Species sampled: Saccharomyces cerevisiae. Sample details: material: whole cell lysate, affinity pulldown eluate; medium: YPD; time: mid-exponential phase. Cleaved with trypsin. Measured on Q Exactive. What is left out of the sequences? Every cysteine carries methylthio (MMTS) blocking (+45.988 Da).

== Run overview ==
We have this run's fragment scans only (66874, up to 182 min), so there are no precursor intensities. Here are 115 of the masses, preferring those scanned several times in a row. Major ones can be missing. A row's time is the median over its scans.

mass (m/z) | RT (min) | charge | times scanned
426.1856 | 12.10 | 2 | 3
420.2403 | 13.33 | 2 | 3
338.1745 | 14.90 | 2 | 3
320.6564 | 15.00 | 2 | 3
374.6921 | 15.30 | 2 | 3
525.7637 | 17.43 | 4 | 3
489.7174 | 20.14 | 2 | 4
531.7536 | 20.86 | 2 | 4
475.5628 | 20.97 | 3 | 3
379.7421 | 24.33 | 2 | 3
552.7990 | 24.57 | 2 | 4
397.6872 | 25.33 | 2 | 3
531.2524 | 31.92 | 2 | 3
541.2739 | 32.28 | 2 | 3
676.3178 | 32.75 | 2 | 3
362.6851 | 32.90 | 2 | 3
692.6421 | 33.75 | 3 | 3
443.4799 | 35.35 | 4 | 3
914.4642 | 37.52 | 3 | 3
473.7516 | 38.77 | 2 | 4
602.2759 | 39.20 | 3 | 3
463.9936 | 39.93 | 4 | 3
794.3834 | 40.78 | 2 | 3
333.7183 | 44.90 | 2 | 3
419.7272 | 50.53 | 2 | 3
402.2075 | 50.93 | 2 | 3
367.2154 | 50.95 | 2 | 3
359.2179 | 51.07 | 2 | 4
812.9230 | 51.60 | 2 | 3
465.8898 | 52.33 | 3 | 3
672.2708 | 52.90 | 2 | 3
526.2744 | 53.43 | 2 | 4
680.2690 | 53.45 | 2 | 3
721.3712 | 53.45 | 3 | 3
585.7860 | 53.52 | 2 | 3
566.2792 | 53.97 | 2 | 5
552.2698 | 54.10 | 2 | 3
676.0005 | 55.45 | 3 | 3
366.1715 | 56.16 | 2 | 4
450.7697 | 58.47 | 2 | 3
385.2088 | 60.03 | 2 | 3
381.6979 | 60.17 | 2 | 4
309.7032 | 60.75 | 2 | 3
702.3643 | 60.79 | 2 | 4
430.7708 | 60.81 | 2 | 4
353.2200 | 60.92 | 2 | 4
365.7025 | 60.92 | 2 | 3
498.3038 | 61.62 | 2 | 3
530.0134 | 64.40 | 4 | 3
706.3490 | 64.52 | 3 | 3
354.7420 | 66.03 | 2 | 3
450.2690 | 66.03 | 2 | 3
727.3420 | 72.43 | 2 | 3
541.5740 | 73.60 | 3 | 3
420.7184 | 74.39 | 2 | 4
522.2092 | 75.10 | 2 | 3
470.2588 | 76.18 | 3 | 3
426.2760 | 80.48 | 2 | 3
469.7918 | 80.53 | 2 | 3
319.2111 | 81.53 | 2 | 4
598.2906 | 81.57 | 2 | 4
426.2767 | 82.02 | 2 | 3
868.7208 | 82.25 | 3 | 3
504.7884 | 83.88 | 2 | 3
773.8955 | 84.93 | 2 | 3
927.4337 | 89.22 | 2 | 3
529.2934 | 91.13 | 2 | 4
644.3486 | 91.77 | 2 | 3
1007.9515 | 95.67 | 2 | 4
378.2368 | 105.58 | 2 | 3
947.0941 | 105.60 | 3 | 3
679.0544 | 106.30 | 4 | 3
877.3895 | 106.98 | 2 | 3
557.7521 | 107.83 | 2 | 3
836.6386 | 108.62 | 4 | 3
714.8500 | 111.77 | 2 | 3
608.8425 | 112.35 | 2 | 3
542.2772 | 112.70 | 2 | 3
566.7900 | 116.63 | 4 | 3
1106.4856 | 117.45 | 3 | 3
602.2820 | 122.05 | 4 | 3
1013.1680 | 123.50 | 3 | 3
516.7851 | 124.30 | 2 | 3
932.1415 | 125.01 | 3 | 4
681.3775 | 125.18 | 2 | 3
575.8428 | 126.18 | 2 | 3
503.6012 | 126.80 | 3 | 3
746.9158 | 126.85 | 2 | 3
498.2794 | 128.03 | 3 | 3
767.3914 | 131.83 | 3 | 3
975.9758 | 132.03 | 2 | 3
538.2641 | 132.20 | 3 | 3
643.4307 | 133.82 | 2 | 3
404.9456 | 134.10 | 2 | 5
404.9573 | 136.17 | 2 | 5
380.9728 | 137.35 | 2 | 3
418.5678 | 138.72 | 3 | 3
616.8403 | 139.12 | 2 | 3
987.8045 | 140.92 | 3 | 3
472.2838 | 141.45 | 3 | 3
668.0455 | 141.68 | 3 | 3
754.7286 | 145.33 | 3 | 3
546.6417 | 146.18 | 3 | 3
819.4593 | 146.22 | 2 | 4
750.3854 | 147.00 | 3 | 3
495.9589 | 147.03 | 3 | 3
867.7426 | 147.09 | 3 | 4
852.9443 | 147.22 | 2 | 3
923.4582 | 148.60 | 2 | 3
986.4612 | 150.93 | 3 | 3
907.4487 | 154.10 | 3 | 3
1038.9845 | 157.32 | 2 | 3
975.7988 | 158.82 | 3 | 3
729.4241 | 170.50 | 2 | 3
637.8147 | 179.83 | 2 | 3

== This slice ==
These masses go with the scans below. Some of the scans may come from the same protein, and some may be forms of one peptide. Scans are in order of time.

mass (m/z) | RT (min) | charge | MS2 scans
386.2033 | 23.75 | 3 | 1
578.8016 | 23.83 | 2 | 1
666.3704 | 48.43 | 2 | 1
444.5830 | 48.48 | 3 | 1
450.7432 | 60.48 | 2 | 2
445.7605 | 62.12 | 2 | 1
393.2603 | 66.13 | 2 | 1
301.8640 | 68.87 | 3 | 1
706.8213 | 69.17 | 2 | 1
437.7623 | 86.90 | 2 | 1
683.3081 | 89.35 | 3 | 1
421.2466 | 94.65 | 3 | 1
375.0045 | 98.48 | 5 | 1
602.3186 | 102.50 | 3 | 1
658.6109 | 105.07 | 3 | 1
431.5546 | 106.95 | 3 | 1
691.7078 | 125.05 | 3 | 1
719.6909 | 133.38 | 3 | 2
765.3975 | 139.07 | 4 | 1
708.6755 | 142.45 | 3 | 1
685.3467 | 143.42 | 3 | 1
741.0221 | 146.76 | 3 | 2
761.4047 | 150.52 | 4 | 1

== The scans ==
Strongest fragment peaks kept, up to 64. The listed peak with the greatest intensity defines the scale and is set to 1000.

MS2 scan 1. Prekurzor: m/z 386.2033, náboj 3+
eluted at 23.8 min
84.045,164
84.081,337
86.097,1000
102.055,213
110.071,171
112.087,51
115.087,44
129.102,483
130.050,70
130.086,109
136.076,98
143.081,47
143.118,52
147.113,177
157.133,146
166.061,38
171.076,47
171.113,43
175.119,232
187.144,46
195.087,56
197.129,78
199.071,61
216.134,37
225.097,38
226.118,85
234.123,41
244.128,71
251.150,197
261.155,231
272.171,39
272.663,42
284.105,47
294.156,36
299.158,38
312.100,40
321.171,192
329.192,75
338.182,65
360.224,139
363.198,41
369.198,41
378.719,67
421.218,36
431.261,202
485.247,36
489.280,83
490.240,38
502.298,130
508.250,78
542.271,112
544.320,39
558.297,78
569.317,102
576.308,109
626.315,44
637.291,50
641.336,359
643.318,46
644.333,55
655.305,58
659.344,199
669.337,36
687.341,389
Peptide call: LHSTSEAAVNK (confidence 99%)
From: Mannan polymerase complexes subunit MNN9 (MNN9, P39107)
What each peak is: immonium E-H2O 84.045, immonium K-NH3 84.081, immonium L/I 86.097, immonium E 102.055, immonium H 110.071, y1-H2O 129.102, y1-NH3 130.086, y1 147.113, y4++ 216.134, y2-NH3 244.128, b2 251.150, y2 261.155, b3 338.182, y3 360.224, b4-H2O 421.218, y4 431.261, y5 502.298, b5-H2O 508.250, b6-H2O 637.291, b6 655.305

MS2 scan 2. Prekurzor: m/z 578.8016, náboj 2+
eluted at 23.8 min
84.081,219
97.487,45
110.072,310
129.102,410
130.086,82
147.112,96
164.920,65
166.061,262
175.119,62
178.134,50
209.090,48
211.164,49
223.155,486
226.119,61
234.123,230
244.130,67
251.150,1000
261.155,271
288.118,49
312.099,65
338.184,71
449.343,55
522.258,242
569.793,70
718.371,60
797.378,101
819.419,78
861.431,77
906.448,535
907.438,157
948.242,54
The same neutral mass as scan 1, at another charge and at about the same time. Shared peaks include that scan's b2, b3, y1 and y2.
Peptide call: LHSTSEAAVNK (confidence 99%)
From: Mannan polymerase complexes subunit MNN9 (MNN9, P39107)
What each peak is: immonium K-NH3 84.081, immonium H 110.072, y1-H2O 129.102, y1-NH3 130.086, y1 147.112, a2 223.155, y2-NH3 244.130, b2 251.150, y2 261.155, int. SEA 288.118, b3 338.184, y10++ 522.258, parent-H2O++ 569.793, y7 718.371, b8 797.378, y8 819.419, y9 906.448

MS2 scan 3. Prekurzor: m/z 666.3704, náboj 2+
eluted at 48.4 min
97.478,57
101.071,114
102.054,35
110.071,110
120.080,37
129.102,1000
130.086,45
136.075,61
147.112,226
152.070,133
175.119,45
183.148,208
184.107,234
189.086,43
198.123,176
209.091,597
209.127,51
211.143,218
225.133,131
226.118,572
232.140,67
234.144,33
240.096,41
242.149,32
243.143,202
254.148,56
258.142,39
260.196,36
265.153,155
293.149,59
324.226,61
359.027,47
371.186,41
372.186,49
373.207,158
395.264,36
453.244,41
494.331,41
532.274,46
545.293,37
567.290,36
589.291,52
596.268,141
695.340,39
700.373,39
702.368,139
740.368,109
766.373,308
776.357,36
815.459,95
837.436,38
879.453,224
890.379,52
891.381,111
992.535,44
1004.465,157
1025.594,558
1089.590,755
Peptide call: NKPLIAVNM[Oxidation]TSK (confidence 99%)
From: Pentafunctional AROM polypeptide (ARO1, P08566)
What each peak is: y1-H2O 129.102, y1-NH3 130.086, y1 147.112, b2-H2O 225.133, b2-NH3 226.118, y2 234.144, b2 243.143, int. PLI 324.226, int. PLIA 395.264, int. PLIAV 494.331, y10++ 545.293, y5 596.268, y6 695.340, y7 766.373, y8-CH4SO 815.459, y8 879.453, y9 992.535, y10-CH4SO 1025.594, y10 1089.590

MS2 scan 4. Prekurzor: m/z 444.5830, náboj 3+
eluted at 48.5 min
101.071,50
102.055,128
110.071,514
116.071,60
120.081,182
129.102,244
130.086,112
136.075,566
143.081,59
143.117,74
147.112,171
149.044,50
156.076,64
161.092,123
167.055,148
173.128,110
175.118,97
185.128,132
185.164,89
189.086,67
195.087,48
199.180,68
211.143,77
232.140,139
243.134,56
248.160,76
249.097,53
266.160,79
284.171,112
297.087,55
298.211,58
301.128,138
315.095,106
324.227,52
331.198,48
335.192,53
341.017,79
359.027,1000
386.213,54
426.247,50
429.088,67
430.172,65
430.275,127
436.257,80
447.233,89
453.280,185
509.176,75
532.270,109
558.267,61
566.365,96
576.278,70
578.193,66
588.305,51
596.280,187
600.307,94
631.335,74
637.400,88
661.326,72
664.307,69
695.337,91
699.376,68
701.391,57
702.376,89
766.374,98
The same neutral mass as scan 3, at another charge and at about the same time. Recurring here: that scan's y1, y6 and y7.
Peptide call: NKPLIAVNM[Oxidation]TSK (confidence 99%)
From: Pentafunctional AROM polypeptide (ARO1, P08566)
What each peak is: y1-H2O 129.102, y1-NH3 130.086, y1 147.112, y3 335.192, b4-NH3 436.257, b4 453.280, y5-CH4SO 532.270, b5 566.365, y6-CH4SO 631.335, b6 637.400, y6 695.337, y7-CH4SO 702.376, y7 766.374

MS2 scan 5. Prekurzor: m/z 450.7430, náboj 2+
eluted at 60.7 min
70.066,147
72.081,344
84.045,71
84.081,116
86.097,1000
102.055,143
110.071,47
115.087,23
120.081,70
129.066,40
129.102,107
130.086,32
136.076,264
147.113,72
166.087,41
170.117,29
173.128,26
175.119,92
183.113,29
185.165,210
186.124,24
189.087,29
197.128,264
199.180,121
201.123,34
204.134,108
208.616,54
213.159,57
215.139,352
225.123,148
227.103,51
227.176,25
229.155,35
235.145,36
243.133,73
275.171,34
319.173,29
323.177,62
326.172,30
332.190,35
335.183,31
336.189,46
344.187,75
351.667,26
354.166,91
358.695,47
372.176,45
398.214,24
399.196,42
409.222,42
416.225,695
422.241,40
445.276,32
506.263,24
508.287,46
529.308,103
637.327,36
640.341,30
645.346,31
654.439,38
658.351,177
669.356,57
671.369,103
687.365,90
Peptide call: EIEIPSGR (confidence 99%)
From: Pentafunctional AROM polypeptide (ARO1, P08566)
What each peak is: immonium P 70.066, immonium E-H2O 84.045, immonium L/I 86.097, a1 102.055, y1 175.119, y4++ 208.616, a2 215.139, b2-H2O 225.123, b2 243.133, y3 319.173, b3-H2O 354.166, b3 372.176, y4-H2O 398.214, y4-NH3 399.196, y4 416.225, y5 529.308, y6-H2O 640.341, y6 658.351

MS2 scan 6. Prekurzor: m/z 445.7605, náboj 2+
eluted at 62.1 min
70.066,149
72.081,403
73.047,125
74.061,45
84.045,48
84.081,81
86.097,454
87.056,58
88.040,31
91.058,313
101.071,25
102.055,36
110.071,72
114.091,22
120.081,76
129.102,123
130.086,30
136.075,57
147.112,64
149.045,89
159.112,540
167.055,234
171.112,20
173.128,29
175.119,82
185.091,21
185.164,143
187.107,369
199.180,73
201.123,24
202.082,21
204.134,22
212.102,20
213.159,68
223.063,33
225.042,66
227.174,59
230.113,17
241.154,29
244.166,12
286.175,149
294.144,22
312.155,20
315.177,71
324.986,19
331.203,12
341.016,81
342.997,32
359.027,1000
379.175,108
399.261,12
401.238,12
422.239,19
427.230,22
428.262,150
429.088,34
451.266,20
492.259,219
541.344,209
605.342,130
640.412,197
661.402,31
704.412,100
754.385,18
Peptide call: SVVIIGM[Oxidation]R (confidence 99%)
From: Pentafunctional AROM polypeptide (ARO1, P08566)
What each peak is: immonium V 72.081, immonium L/I 86.097, a2 159.112, y1 175.119, b2 187.107, b3 286.175, y3-CH4SO 315.177, y3 379.175, b4 399.261, y4-CH4SO 428.262, y4 492.259, y5-CH4SO 541.344, y5 605.342, y6-CH4SO 640.412, y6 704.412

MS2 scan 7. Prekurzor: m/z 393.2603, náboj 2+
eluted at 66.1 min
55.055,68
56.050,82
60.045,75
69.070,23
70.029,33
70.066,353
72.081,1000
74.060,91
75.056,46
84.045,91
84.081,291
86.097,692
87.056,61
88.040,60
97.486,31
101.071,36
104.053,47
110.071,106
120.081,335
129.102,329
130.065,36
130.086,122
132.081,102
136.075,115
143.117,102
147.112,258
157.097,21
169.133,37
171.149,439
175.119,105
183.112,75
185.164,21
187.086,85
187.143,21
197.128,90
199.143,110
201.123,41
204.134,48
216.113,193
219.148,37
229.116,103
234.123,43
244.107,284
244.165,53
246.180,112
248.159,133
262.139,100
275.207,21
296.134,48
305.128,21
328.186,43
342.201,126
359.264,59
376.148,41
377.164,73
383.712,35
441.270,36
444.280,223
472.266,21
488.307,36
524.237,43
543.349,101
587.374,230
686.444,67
Peptide call: VVVEIVK (confidence 99%)
From: Vacuolar ATPase assembly protein VMA22 (VMA22, P38784)
What each peak is: immonium V 72.081, immonium E-H2O 84.045, immonium K-NH3 84.081, immonium L/I 86.097, y1-H2O 129.102, y1-NH3 130.086, y1 147.112, a2 171.149, b2 199.143, y2 246.180, int. VVE 328.186, int. VEI 342.201, y3 359.264, int. VVEI 441.270, y4 488.307, y5 587.374, y6 686.444

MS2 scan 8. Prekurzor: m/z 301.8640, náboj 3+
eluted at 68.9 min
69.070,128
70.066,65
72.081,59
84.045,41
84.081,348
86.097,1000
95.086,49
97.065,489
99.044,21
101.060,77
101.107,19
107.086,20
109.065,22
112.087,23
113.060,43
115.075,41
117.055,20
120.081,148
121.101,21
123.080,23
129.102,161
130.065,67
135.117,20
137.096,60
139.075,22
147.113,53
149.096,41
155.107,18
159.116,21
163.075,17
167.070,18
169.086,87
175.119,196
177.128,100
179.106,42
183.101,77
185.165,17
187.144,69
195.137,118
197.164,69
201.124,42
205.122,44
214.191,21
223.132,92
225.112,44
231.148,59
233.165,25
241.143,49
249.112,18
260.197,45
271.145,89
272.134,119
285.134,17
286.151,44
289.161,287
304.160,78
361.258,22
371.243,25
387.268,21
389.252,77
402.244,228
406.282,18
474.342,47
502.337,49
Peptide call: KIFIINR (confidence 98%)
From: Pentafunctional AROM polypeptide (ARO1, P08566)
What each peak is: immonium K-NH3 84.081, immonium L/I 86.097, a1 101.107, immonium R-NH3 112.087, immonium F 120.081, y1 175.119, a2 214.191, y2-NH3 272.134, y2 289.161, a3 361.258, b3-H2O 371.243, b3 389.252, y3 402.244, a4 474.342, b4 502.337

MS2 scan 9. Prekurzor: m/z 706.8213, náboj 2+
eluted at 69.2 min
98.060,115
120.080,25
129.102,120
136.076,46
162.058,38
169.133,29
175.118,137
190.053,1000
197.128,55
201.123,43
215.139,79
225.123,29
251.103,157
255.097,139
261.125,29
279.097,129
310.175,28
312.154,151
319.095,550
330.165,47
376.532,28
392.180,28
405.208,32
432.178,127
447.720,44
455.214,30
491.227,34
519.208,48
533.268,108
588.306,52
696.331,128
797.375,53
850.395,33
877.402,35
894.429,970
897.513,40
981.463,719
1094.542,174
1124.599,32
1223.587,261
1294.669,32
Peptide call: [Acetyl]-M[Oxidation]ELSPTYQTER (confidence 99%)
From: Nucleoporin NUP84 (NUP84, P52891)
What each peak is: immonium Y 136.076, a1 162.058, y1 175.118, b1 190.053, int. LS 201.123, b2-CH4SO 255.097, int. ELS-H2O 312.154, b2 319.095, int. ELS 330.165, y3 405.208, b3 432.178, y7++ 447.720, b4-CH4SO 455.214, b4 519.208, y4 533.268, y5 696.331, y6 797.375, y7-NH3 877.402, y7 894.429, y8 981.463, y9 1094.542, y10 1223.587

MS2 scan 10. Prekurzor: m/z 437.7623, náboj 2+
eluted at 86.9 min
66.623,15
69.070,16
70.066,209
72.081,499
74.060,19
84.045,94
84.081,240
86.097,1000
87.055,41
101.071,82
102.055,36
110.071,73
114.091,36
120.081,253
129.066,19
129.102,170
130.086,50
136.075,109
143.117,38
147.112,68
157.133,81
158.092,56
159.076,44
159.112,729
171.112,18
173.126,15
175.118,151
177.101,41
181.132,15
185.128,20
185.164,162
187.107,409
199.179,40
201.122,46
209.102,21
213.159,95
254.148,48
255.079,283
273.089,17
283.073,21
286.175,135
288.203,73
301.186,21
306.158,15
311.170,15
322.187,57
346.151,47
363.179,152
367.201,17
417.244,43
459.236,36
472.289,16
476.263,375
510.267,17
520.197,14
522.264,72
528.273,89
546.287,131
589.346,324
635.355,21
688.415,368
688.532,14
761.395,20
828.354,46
Against scan 6, this peptide measures about 16.00 Da lighter. Shared peaks include scan 6's b2, b3 and y1. Shifted by that mass: that scan's y3 to 363.179, y4 to 476.263, y5 to 589.346, y6 to 688.415.
Peptide call: SVVIIGMR (confidence 99%)
From: Pentafunctional AROM polypeptide (ARO1, P08566)
What each peak is: immonium V 72.081, immonium L/I 86.097, int. IG-CO 143.117, y1-NH3 158.092, a2 159.112, int. IG 171.112, y1 175.118, int. VI-CO 185.164, b2 187.107, int. VI 213.159, b3 286.175, y2 306.158, y3-NH3 346.151, y3 363.179, y4-NH3 459.236, y4 476.263, y5 589.346, y6 688.415

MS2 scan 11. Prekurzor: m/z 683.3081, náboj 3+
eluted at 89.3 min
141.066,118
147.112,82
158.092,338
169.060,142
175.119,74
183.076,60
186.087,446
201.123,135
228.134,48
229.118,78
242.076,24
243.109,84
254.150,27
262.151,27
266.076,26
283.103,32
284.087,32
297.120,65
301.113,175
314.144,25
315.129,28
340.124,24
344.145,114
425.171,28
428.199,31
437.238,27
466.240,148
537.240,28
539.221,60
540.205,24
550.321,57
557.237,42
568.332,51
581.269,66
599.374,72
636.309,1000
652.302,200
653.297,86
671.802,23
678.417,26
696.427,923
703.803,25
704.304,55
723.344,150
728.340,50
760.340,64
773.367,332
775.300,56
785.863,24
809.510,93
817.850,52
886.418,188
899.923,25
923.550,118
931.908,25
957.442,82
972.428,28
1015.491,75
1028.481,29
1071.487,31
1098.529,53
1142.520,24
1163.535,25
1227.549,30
Peptide call: NADLDLDEM[Oxidation]ELHPYNSR (confidence 99%)
From: Nucleoporin NUP84 (NUP84, P52891)
What each peak is: a2 158.092, b2-NH3 169.060, y1 175.119, b2 186.087, int. DL-CO 201.123, int. DL 229.118, y2 262.151, b3-H2O 283.103, b3-NH3 284.087, b3 301.113, int. DLD 344.145, y5 636.309, y11-CH4SO++ 671.802, y11++ 703.803, y12-CH4SO++ 728.340, y12++ 760.340, y6 773.367, y13-CH4SO++ 785.863, y13++ 817.850, y15++ 931.908, y8 1015.491, y9-CH4SO 1098.529

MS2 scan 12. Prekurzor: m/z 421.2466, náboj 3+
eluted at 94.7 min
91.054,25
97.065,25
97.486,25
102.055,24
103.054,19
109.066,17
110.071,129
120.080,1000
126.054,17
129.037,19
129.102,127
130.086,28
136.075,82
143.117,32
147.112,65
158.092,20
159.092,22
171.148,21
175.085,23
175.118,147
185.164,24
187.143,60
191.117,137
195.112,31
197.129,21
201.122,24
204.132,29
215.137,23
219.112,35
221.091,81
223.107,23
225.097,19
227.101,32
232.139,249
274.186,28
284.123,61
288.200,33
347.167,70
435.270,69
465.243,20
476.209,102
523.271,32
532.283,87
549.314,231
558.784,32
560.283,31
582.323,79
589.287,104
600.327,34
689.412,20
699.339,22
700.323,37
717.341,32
Peptide call: KQIETINFLR (confidence 99%)
From: Nucleoporin NUP84 (NUP84, P52891)
What each peak is: immonium E 102.055, b2-H2O++ 120.080, y1-NH3 158.092, y1 175.118, int. TI-CO 187.143, int. TI-H2O 197.129, int. TI 215.137, y2 288.200, y3 435.270, y4-NH3 532.283, y4 549.314, b5-H2O 582.323, b5 600.327

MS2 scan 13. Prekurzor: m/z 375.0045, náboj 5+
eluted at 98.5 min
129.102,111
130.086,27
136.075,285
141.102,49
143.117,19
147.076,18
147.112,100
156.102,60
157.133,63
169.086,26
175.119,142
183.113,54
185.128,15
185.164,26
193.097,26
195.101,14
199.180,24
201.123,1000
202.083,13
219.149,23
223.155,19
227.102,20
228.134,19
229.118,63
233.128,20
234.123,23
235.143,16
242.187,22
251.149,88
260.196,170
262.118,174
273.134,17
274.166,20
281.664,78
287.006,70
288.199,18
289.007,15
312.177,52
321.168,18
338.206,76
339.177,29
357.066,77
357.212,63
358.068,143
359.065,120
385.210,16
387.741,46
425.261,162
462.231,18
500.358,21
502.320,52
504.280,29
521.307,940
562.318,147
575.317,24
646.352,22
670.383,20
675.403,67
Peptide call: ALKDFASSGGYVLHLHR (confidence 99%)
From: Pentafunctional AROM polypeptide (ARO1, P08566)
What each peak is: immonium Y 136.075, a2 157.133, y1 175.119, b2 185.128, int. SGG 202.083, y4++ 281.664, y2 312.177, y5++ 338.206, int. LKD 357.212, y6++ 387.741, y3 425.261, int. KDFA 462.231, int. LKDF 504.280, y4 562.318, b5 575.317, b6 646.352, y5 675.403

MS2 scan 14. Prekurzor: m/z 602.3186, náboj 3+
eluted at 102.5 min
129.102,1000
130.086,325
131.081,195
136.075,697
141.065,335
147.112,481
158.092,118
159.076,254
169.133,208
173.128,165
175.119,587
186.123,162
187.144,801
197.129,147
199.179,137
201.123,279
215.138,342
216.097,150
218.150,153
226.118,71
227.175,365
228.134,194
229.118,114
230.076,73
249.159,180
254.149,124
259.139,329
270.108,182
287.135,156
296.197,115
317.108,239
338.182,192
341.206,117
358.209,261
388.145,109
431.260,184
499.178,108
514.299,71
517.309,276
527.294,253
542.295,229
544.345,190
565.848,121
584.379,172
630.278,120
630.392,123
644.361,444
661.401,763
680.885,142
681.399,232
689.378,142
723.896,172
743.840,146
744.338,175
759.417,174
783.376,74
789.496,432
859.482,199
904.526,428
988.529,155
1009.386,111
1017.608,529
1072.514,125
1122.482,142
Peptide call: GTEASNDIIDKPYLLR (confidence 99%)
From: Nucleoporin NUP84 (NUP84, P52891)
What each peak is: a2 131.081, immonium Y 136.075, b2-H2O 141.065, y1-NH3 158.092, b2 159.076, y1 175.119, b3-H2O 270.108, int. SND 317.108, int. ASND 388.145, y9++ 565.848, y5 661.401, y12++ 723.896, y13++ 759.417, y6 789.496, y7 904.526, y8 1017.608

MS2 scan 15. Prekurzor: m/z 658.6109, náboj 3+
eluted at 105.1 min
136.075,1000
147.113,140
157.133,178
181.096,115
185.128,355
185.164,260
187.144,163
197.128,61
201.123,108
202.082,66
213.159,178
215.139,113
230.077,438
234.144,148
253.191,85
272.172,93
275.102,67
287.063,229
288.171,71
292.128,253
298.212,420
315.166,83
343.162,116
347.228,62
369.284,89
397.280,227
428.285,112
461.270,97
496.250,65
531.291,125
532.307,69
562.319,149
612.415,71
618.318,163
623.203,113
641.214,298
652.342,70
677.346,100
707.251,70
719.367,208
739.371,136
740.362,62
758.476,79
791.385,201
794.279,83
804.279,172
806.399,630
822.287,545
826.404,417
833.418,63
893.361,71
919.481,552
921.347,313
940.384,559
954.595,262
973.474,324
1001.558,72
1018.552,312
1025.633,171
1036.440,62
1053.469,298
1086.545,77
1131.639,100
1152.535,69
Peptide call: HCPSSTYVICNDTNLSK (confidence 99%)
From: Pentafunctional AROM polypeptide (ARO1, P08566)
What each peak is: immonium Y 136.075, y1 147.113, y2 234.144, b2 287.063, int. NLS 315.166, y3 347.228, y4 461.270, y5 562.319, b6-H2O 641.214, y6 677.346, y7 791.385, b7-H2O 804.279, b7 822.287, y8 940.384, y9-NH3 1036.440, y9 1053.469, y10 1152.535

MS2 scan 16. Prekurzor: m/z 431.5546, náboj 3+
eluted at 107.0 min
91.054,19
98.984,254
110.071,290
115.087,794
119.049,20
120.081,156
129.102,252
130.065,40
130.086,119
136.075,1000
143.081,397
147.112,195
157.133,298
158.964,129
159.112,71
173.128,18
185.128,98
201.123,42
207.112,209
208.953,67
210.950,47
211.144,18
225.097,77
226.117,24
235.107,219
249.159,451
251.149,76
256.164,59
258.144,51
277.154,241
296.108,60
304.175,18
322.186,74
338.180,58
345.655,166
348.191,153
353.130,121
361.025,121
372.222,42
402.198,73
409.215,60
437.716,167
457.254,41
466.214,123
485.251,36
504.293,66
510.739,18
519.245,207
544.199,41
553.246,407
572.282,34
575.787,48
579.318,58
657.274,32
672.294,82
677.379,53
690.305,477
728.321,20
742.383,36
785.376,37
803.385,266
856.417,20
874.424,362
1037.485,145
Peptide call: AALYALHSLGCK (confidence 99%)
From: Pentafunctional AROM polypeptide (ARO1, P08566)
What each peak is: immonium H 110.071, a2 115.087, y1-H2O 129.102, y1-NH3 130.086, immonium Y 136.075, b2 143.081, y1 147.112, int. AL-CO 157.133, int. SL-CO 173.128, int. AL 185.128, int. SL 201.123, int. YA-CO 207.112, y4-NH3++ 225.097, int. YA 235.107, int. LY-CO 249.159, int. LH 251.149, b3 256.164, int. SLG 258.144, int. LY 277.154, y2 296.108, int. ALH 322.186, int. LHS 338.180, y6++ 345.655, int. ALY 348.191, y3 353.130, y7++ 402.198, int. ALHS 409.215, y8++ 437.716, y4 466.214, int. YALH 485.251, y9-NH3++ 510.739, y9++ 519.245, y5 553.246, y10++ 575.787, y6-H2O 672.294, y6 690.305, y7-H2O 785.376, y7 803.385, y8-H2O 856.417, y8 874.424, y9 1037.485

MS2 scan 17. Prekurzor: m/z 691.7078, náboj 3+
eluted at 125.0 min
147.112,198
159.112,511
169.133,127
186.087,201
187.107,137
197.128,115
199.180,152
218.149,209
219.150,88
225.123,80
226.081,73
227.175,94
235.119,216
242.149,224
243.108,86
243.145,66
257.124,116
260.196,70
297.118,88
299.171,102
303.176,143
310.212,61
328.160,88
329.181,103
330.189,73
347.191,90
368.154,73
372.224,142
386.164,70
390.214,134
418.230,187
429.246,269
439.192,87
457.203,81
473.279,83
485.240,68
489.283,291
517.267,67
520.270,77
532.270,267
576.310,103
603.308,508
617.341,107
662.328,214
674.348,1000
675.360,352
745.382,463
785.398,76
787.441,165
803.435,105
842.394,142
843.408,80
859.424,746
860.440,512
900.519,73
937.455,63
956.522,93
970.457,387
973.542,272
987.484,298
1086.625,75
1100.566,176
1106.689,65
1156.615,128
Peptide call: SVK[GG]FVQGLLQNAAANAEAK (confidence 90%)
From: Large ribosomal subunit protein uL22A (RPL17A, P05740) (or a close relative)
What each peak is: y1 147.112, a2 159.112, int. QG 186.087, b2 187.107, int. LL-CO 199.180, y2 218.149, int. LL 227.175, int. LQ 242.149, int. QN 243.108, int. NAA 257.124, int. QGL 299.171, int. NAAA 328.160, y3-H2O 329.181, y3 347.191, int. ANAE 386.164, int. K[GG]F 390.214, y4 418.230, b3 429.246, y10-H2O++ 485.240, int. VK[GG]F 489.283, y5 532.270, b4 576.310, y6 603.308, int. K[GG]FVQ 617.341, y7 674.348, y8 745.382, b6 803.435, y9-NH3 842.394, y9 859.424, b8-NH3 956.522, y10-NH3 970.457, b8 973.542, y10 987.484, b9 1086.625, y11 1100.566

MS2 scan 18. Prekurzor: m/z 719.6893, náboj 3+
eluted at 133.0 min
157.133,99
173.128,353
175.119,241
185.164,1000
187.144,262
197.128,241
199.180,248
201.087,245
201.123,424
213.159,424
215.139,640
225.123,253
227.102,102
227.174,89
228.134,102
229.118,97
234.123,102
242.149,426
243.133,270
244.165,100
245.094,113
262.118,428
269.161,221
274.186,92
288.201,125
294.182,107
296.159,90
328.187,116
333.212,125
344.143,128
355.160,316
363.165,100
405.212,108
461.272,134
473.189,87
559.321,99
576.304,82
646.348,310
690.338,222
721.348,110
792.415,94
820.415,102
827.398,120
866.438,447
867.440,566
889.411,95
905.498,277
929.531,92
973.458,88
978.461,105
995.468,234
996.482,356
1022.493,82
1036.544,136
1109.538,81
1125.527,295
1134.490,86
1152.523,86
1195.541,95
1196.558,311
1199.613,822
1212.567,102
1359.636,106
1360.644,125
Peptide call: LVDLDELFEQQHNN[Deamidated]QSVK (confidence 85%); or LVDLDELFEQQHN[Deamidated]NQSVK (confidence 10%)
From: Pentafunctional AROM polypeptide (ARO1, P08566)
What each peak is, assuming the first: a2 185.164, b2 213.159, b3 328.187, y3 333.212, y4 461.272, y5 576.304, y6 690.338, y7 827.398, y17++ 1022.493, y10-NH3 1195.541, y10 1212.567, y11 1359.636, y11 13C 1360.644

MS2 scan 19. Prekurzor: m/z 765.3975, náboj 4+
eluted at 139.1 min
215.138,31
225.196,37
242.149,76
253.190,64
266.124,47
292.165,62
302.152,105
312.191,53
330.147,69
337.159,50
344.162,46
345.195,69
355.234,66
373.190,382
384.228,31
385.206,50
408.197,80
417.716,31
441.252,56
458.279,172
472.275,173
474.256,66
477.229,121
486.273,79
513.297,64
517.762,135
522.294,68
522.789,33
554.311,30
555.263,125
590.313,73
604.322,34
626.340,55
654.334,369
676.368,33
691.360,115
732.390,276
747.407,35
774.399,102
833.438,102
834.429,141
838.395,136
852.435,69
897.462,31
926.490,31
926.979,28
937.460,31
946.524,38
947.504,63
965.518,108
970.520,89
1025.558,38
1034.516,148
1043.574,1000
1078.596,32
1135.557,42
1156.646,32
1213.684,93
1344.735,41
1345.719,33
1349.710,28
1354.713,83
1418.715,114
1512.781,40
Peptide call: GAHAAFVPTLLEAAYKPSVTPVM[Oxidation]TISQDK (confidence 90%)
From: Pentafunctional AROM polypeptide (ARO1, P08566)
What each peak is: b3 266.124, int. PTL 312.191, b4 337.159, int. PVM[Oxidation] 344.162, int. LEAA 385.206, b5 408.197, b9-H2O++ 417.716, b10-H2O++ 474.256, y4 477.229, y9++ 517.762, b6 555.263, y5 590.313, b12++ 604.322, a7 626.340, b7 654.334, y6 691.360, y7-CH4SO 774.399, b9-H2O 834.429, y7 838.395, b9 852.435, y8 937.460, b10-H2O 947.504, b10 965.518, y9-CH4SO 970.520, y9 1034.516, b11 1078.596, y10 1135.557, b14 1349.710, y13-CH4SO 1354.713, y13 1418.715, b15 1512.781

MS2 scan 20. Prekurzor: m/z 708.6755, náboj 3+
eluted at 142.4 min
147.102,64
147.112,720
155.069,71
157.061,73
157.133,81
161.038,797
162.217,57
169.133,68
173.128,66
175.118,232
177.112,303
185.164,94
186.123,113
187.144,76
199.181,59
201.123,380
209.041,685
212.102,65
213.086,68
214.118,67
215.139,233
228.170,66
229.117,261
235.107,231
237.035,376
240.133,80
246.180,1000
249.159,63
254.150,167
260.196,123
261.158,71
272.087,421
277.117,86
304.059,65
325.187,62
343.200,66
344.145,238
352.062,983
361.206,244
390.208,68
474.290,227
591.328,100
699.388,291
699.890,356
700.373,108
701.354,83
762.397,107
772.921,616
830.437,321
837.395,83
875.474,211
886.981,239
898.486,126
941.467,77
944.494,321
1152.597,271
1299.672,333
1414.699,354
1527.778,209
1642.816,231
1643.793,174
Peptide call: SCDLDFPLRENTNVLDVK (confidence 99%)
From: Nucleoporin NUP84 (NUP84, P52891)
What each peak is: y1 147.112, int. NV-CO 186.123, int. DL-CO 201.123, a2 209.041, int. NV 214.118, y2-H2O 228.170, int. DL 229.117, b2 237.035, y2 246.180, y3-H2O 343.200, int. DLD 344.145, b3 352.062, y3 361.206, y4 474.290, y12++ 699.388, y12++ 13C 699.890, y13++ 772.921, y14++ 830.437, y15++ 886.981, y16++ 944.494

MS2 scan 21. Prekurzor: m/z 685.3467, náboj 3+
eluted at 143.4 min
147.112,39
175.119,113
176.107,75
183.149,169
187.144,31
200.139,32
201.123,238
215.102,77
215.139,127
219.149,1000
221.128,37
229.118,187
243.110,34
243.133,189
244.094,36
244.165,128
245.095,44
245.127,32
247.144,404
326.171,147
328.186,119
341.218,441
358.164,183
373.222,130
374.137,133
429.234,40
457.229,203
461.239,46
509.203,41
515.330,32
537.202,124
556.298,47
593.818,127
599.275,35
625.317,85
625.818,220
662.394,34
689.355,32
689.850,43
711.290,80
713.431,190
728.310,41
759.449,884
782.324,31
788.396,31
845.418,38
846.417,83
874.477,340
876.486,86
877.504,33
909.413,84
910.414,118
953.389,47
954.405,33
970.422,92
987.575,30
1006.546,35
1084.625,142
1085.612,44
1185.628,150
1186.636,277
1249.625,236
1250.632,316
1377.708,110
Peptide call: IEQNNEQNPIDPFNIIR (confidence 99%)
From: Nucleoporin NUP84 (NUP84, P52891)
What each peak is: y1 175.119, a2 215.139, b2 243.133, int. PID 326.171, int. NII 341.218, y7-NH3++ 429.234, y4 515.330, b5 599.275, y5 662.394, b6-NH3 711.290, b6 728.310, y6 759.449, y7 874.477, b8-NH3 953.389, b8 970.422, y8 987.575, y9 1084.625

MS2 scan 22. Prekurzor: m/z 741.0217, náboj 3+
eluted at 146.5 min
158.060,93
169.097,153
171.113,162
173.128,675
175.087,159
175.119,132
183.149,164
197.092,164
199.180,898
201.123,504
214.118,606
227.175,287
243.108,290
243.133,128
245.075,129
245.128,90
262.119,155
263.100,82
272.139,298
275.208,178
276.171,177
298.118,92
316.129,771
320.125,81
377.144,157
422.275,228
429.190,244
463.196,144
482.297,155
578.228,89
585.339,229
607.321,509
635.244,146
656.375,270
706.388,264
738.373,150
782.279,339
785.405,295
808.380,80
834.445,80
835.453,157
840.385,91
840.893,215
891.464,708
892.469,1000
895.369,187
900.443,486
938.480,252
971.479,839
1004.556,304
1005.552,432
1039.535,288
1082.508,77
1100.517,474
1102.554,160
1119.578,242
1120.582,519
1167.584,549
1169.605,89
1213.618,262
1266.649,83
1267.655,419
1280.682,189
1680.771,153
Peptide call: no confident match
Several fragments fit a peptide of similar m/z: VNFDLGQVGEVFR [z=2] - y1 175.119, b2 214.118, y5 607.321, y6 706.388, y7 834.445, y8 891.464, y9 1004.556, y10 1119.578, y11 1266.649

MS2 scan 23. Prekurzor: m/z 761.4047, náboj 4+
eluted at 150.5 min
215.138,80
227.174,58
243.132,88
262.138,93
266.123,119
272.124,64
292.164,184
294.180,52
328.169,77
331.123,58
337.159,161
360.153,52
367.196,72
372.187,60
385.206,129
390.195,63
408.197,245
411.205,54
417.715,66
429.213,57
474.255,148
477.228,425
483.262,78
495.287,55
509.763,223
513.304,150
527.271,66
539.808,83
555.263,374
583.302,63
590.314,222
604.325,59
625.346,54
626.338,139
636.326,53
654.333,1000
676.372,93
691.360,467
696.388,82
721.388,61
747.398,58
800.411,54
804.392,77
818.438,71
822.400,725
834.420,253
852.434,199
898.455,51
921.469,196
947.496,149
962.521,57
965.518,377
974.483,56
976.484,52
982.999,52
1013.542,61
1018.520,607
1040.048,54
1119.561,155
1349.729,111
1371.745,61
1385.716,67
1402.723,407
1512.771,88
Relative to scan 19, this peptide measures about 15.97 Da lighter. Recurring here: scan 19's b9, b10, b12++, b14, b15, y4, y5 and y6. Moved by the same mass, divided by the ion's charge: scan 19's y8 to 921.469, y9++ to 509.763, y10 to 1119.561, y13 to 1402.723.
Peptide call: GAHAAFVPTLLEAAYKPSVTPVMTISQDK (confidence 99%)
From: Pentafunctional AROM polypeptide (ARO1, P08566)
What each peak is: int. TL 215.138, int. LL 227.174, int. LE 243.132, y2 262.138, b3 266.123, int. EAA 272.124, int. YK 292.164, int. PVM 328.169, int. SQD 331.123, b4 337.159, b8-H2O++ 367.196, y3-H2O 372.187, int. LEAA 385.206, y3 390.195, b5 408.197, b9-H2O++ 417.715, int. TPVM 429.213, b10-H2O++ 474.255, y4 477.228, b10++ 483.262, y9++ 509.763, a6 527.271, b11++ 539.808, b6 555.263, y5 590.314, b12++ 604.325, a7 626.338, b7-H2O 636.326, b7 654.333, y6 691.360, y7-H2O 804.392, b24+++ 818.438, y7 822.400, b9-H2O 834.420, b9 852.434, y8 921.469, b10-H2O 947.496, b19++ 962.521, b10 965.518, y18-NH3++ 974.483, y18++ 982.999, y9 1018.520, y10 1119.561, b14 1349.729, y13 1402.723, b15 1512.771

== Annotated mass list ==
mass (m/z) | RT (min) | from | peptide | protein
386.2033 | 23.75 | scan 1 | LHSTSEAAVNK | MNN9
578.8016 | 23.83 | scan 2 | LHSTSEAAVNK | MNN9
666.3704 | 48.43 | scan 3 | NKPLIAVNM[Oxidation]TSK | ARO1
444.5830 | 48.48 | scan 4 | NKPLIAVNM[Oxidation]TSK | ARO1
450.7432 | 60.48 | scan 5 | EIEIPSGR | ARO1
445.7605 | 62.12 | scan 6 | SVVIIGM[Oxidation]R | ARO1
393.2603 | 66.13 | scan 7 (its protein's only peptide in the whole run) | VVVEIVK | VMA22 (rests on one peptide)
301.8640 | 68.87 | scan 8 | KIFIINR | ARO1
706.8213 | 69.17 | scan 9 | [Acetyl]-M[Oxidation]ELSPTYQTER | NUP84
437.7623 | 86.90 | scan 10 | SVVIIGMR | ARO1
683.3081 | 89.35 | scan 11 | NADLDLDEM[Oxidation]ELHPYNSR | NUP84
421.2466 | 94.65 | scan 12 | KQIETINFLR | NUP84
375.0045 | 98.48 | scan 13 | ALKDFASSGGYVLHLHR | ARO1
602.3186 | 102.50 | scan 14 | GTEASNDIIDKPYLLR | NUP84
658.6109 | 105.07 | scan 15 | HCPSSTYVICNDTNLSK | ARO1
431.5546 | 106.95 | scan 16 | AALYALHSLGCK | ARO1
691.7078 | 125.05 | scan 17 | SVK[GG]FVQGLLQNAAANAEAK | RPL17A (or a close relative)
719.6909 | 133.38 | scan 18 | LVDLDELFEQQHNN[Deamidated]QSVK (site uncertain) | ARO1
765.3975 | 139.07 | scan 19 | GAHAAFVPTLLEAAYKPSVTPVM[Oxidation]TISQDK | ARO1
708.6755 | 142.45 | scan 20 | SCDLDFPLRENTNVLDVK | NUP84
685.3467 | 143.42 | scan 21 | IEQNNEQNPIDPFNIIR | NUP84
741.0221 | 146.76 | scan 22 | no label | -
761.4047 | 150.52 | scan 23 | GAHAAFVPTLLEAAYKPSVTPVMTISQDK | ARO1

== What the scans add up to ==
- Scans 3, 4, 5, 6, 8, 10, 13, 15, 16, 18, 19 and 23: 9 peptides of Pentafunctional AROM polypeptide (ARO1, P08566). These scans cover residues 32-48, 890-897, 916-933, 981-997, 1068-1075, 1250-1261, 1440-1458 and 1520-1548 of its 1588 residues.
- Scans 9, 11, 12, 14, 20 and 21: 6 peptides of Nucleoporin NUP84 (NUP84, P52891). These scans cover residues 1-11, 24-40, 86-102, 155-172, 372-387 and 460-469 of its 726 residues.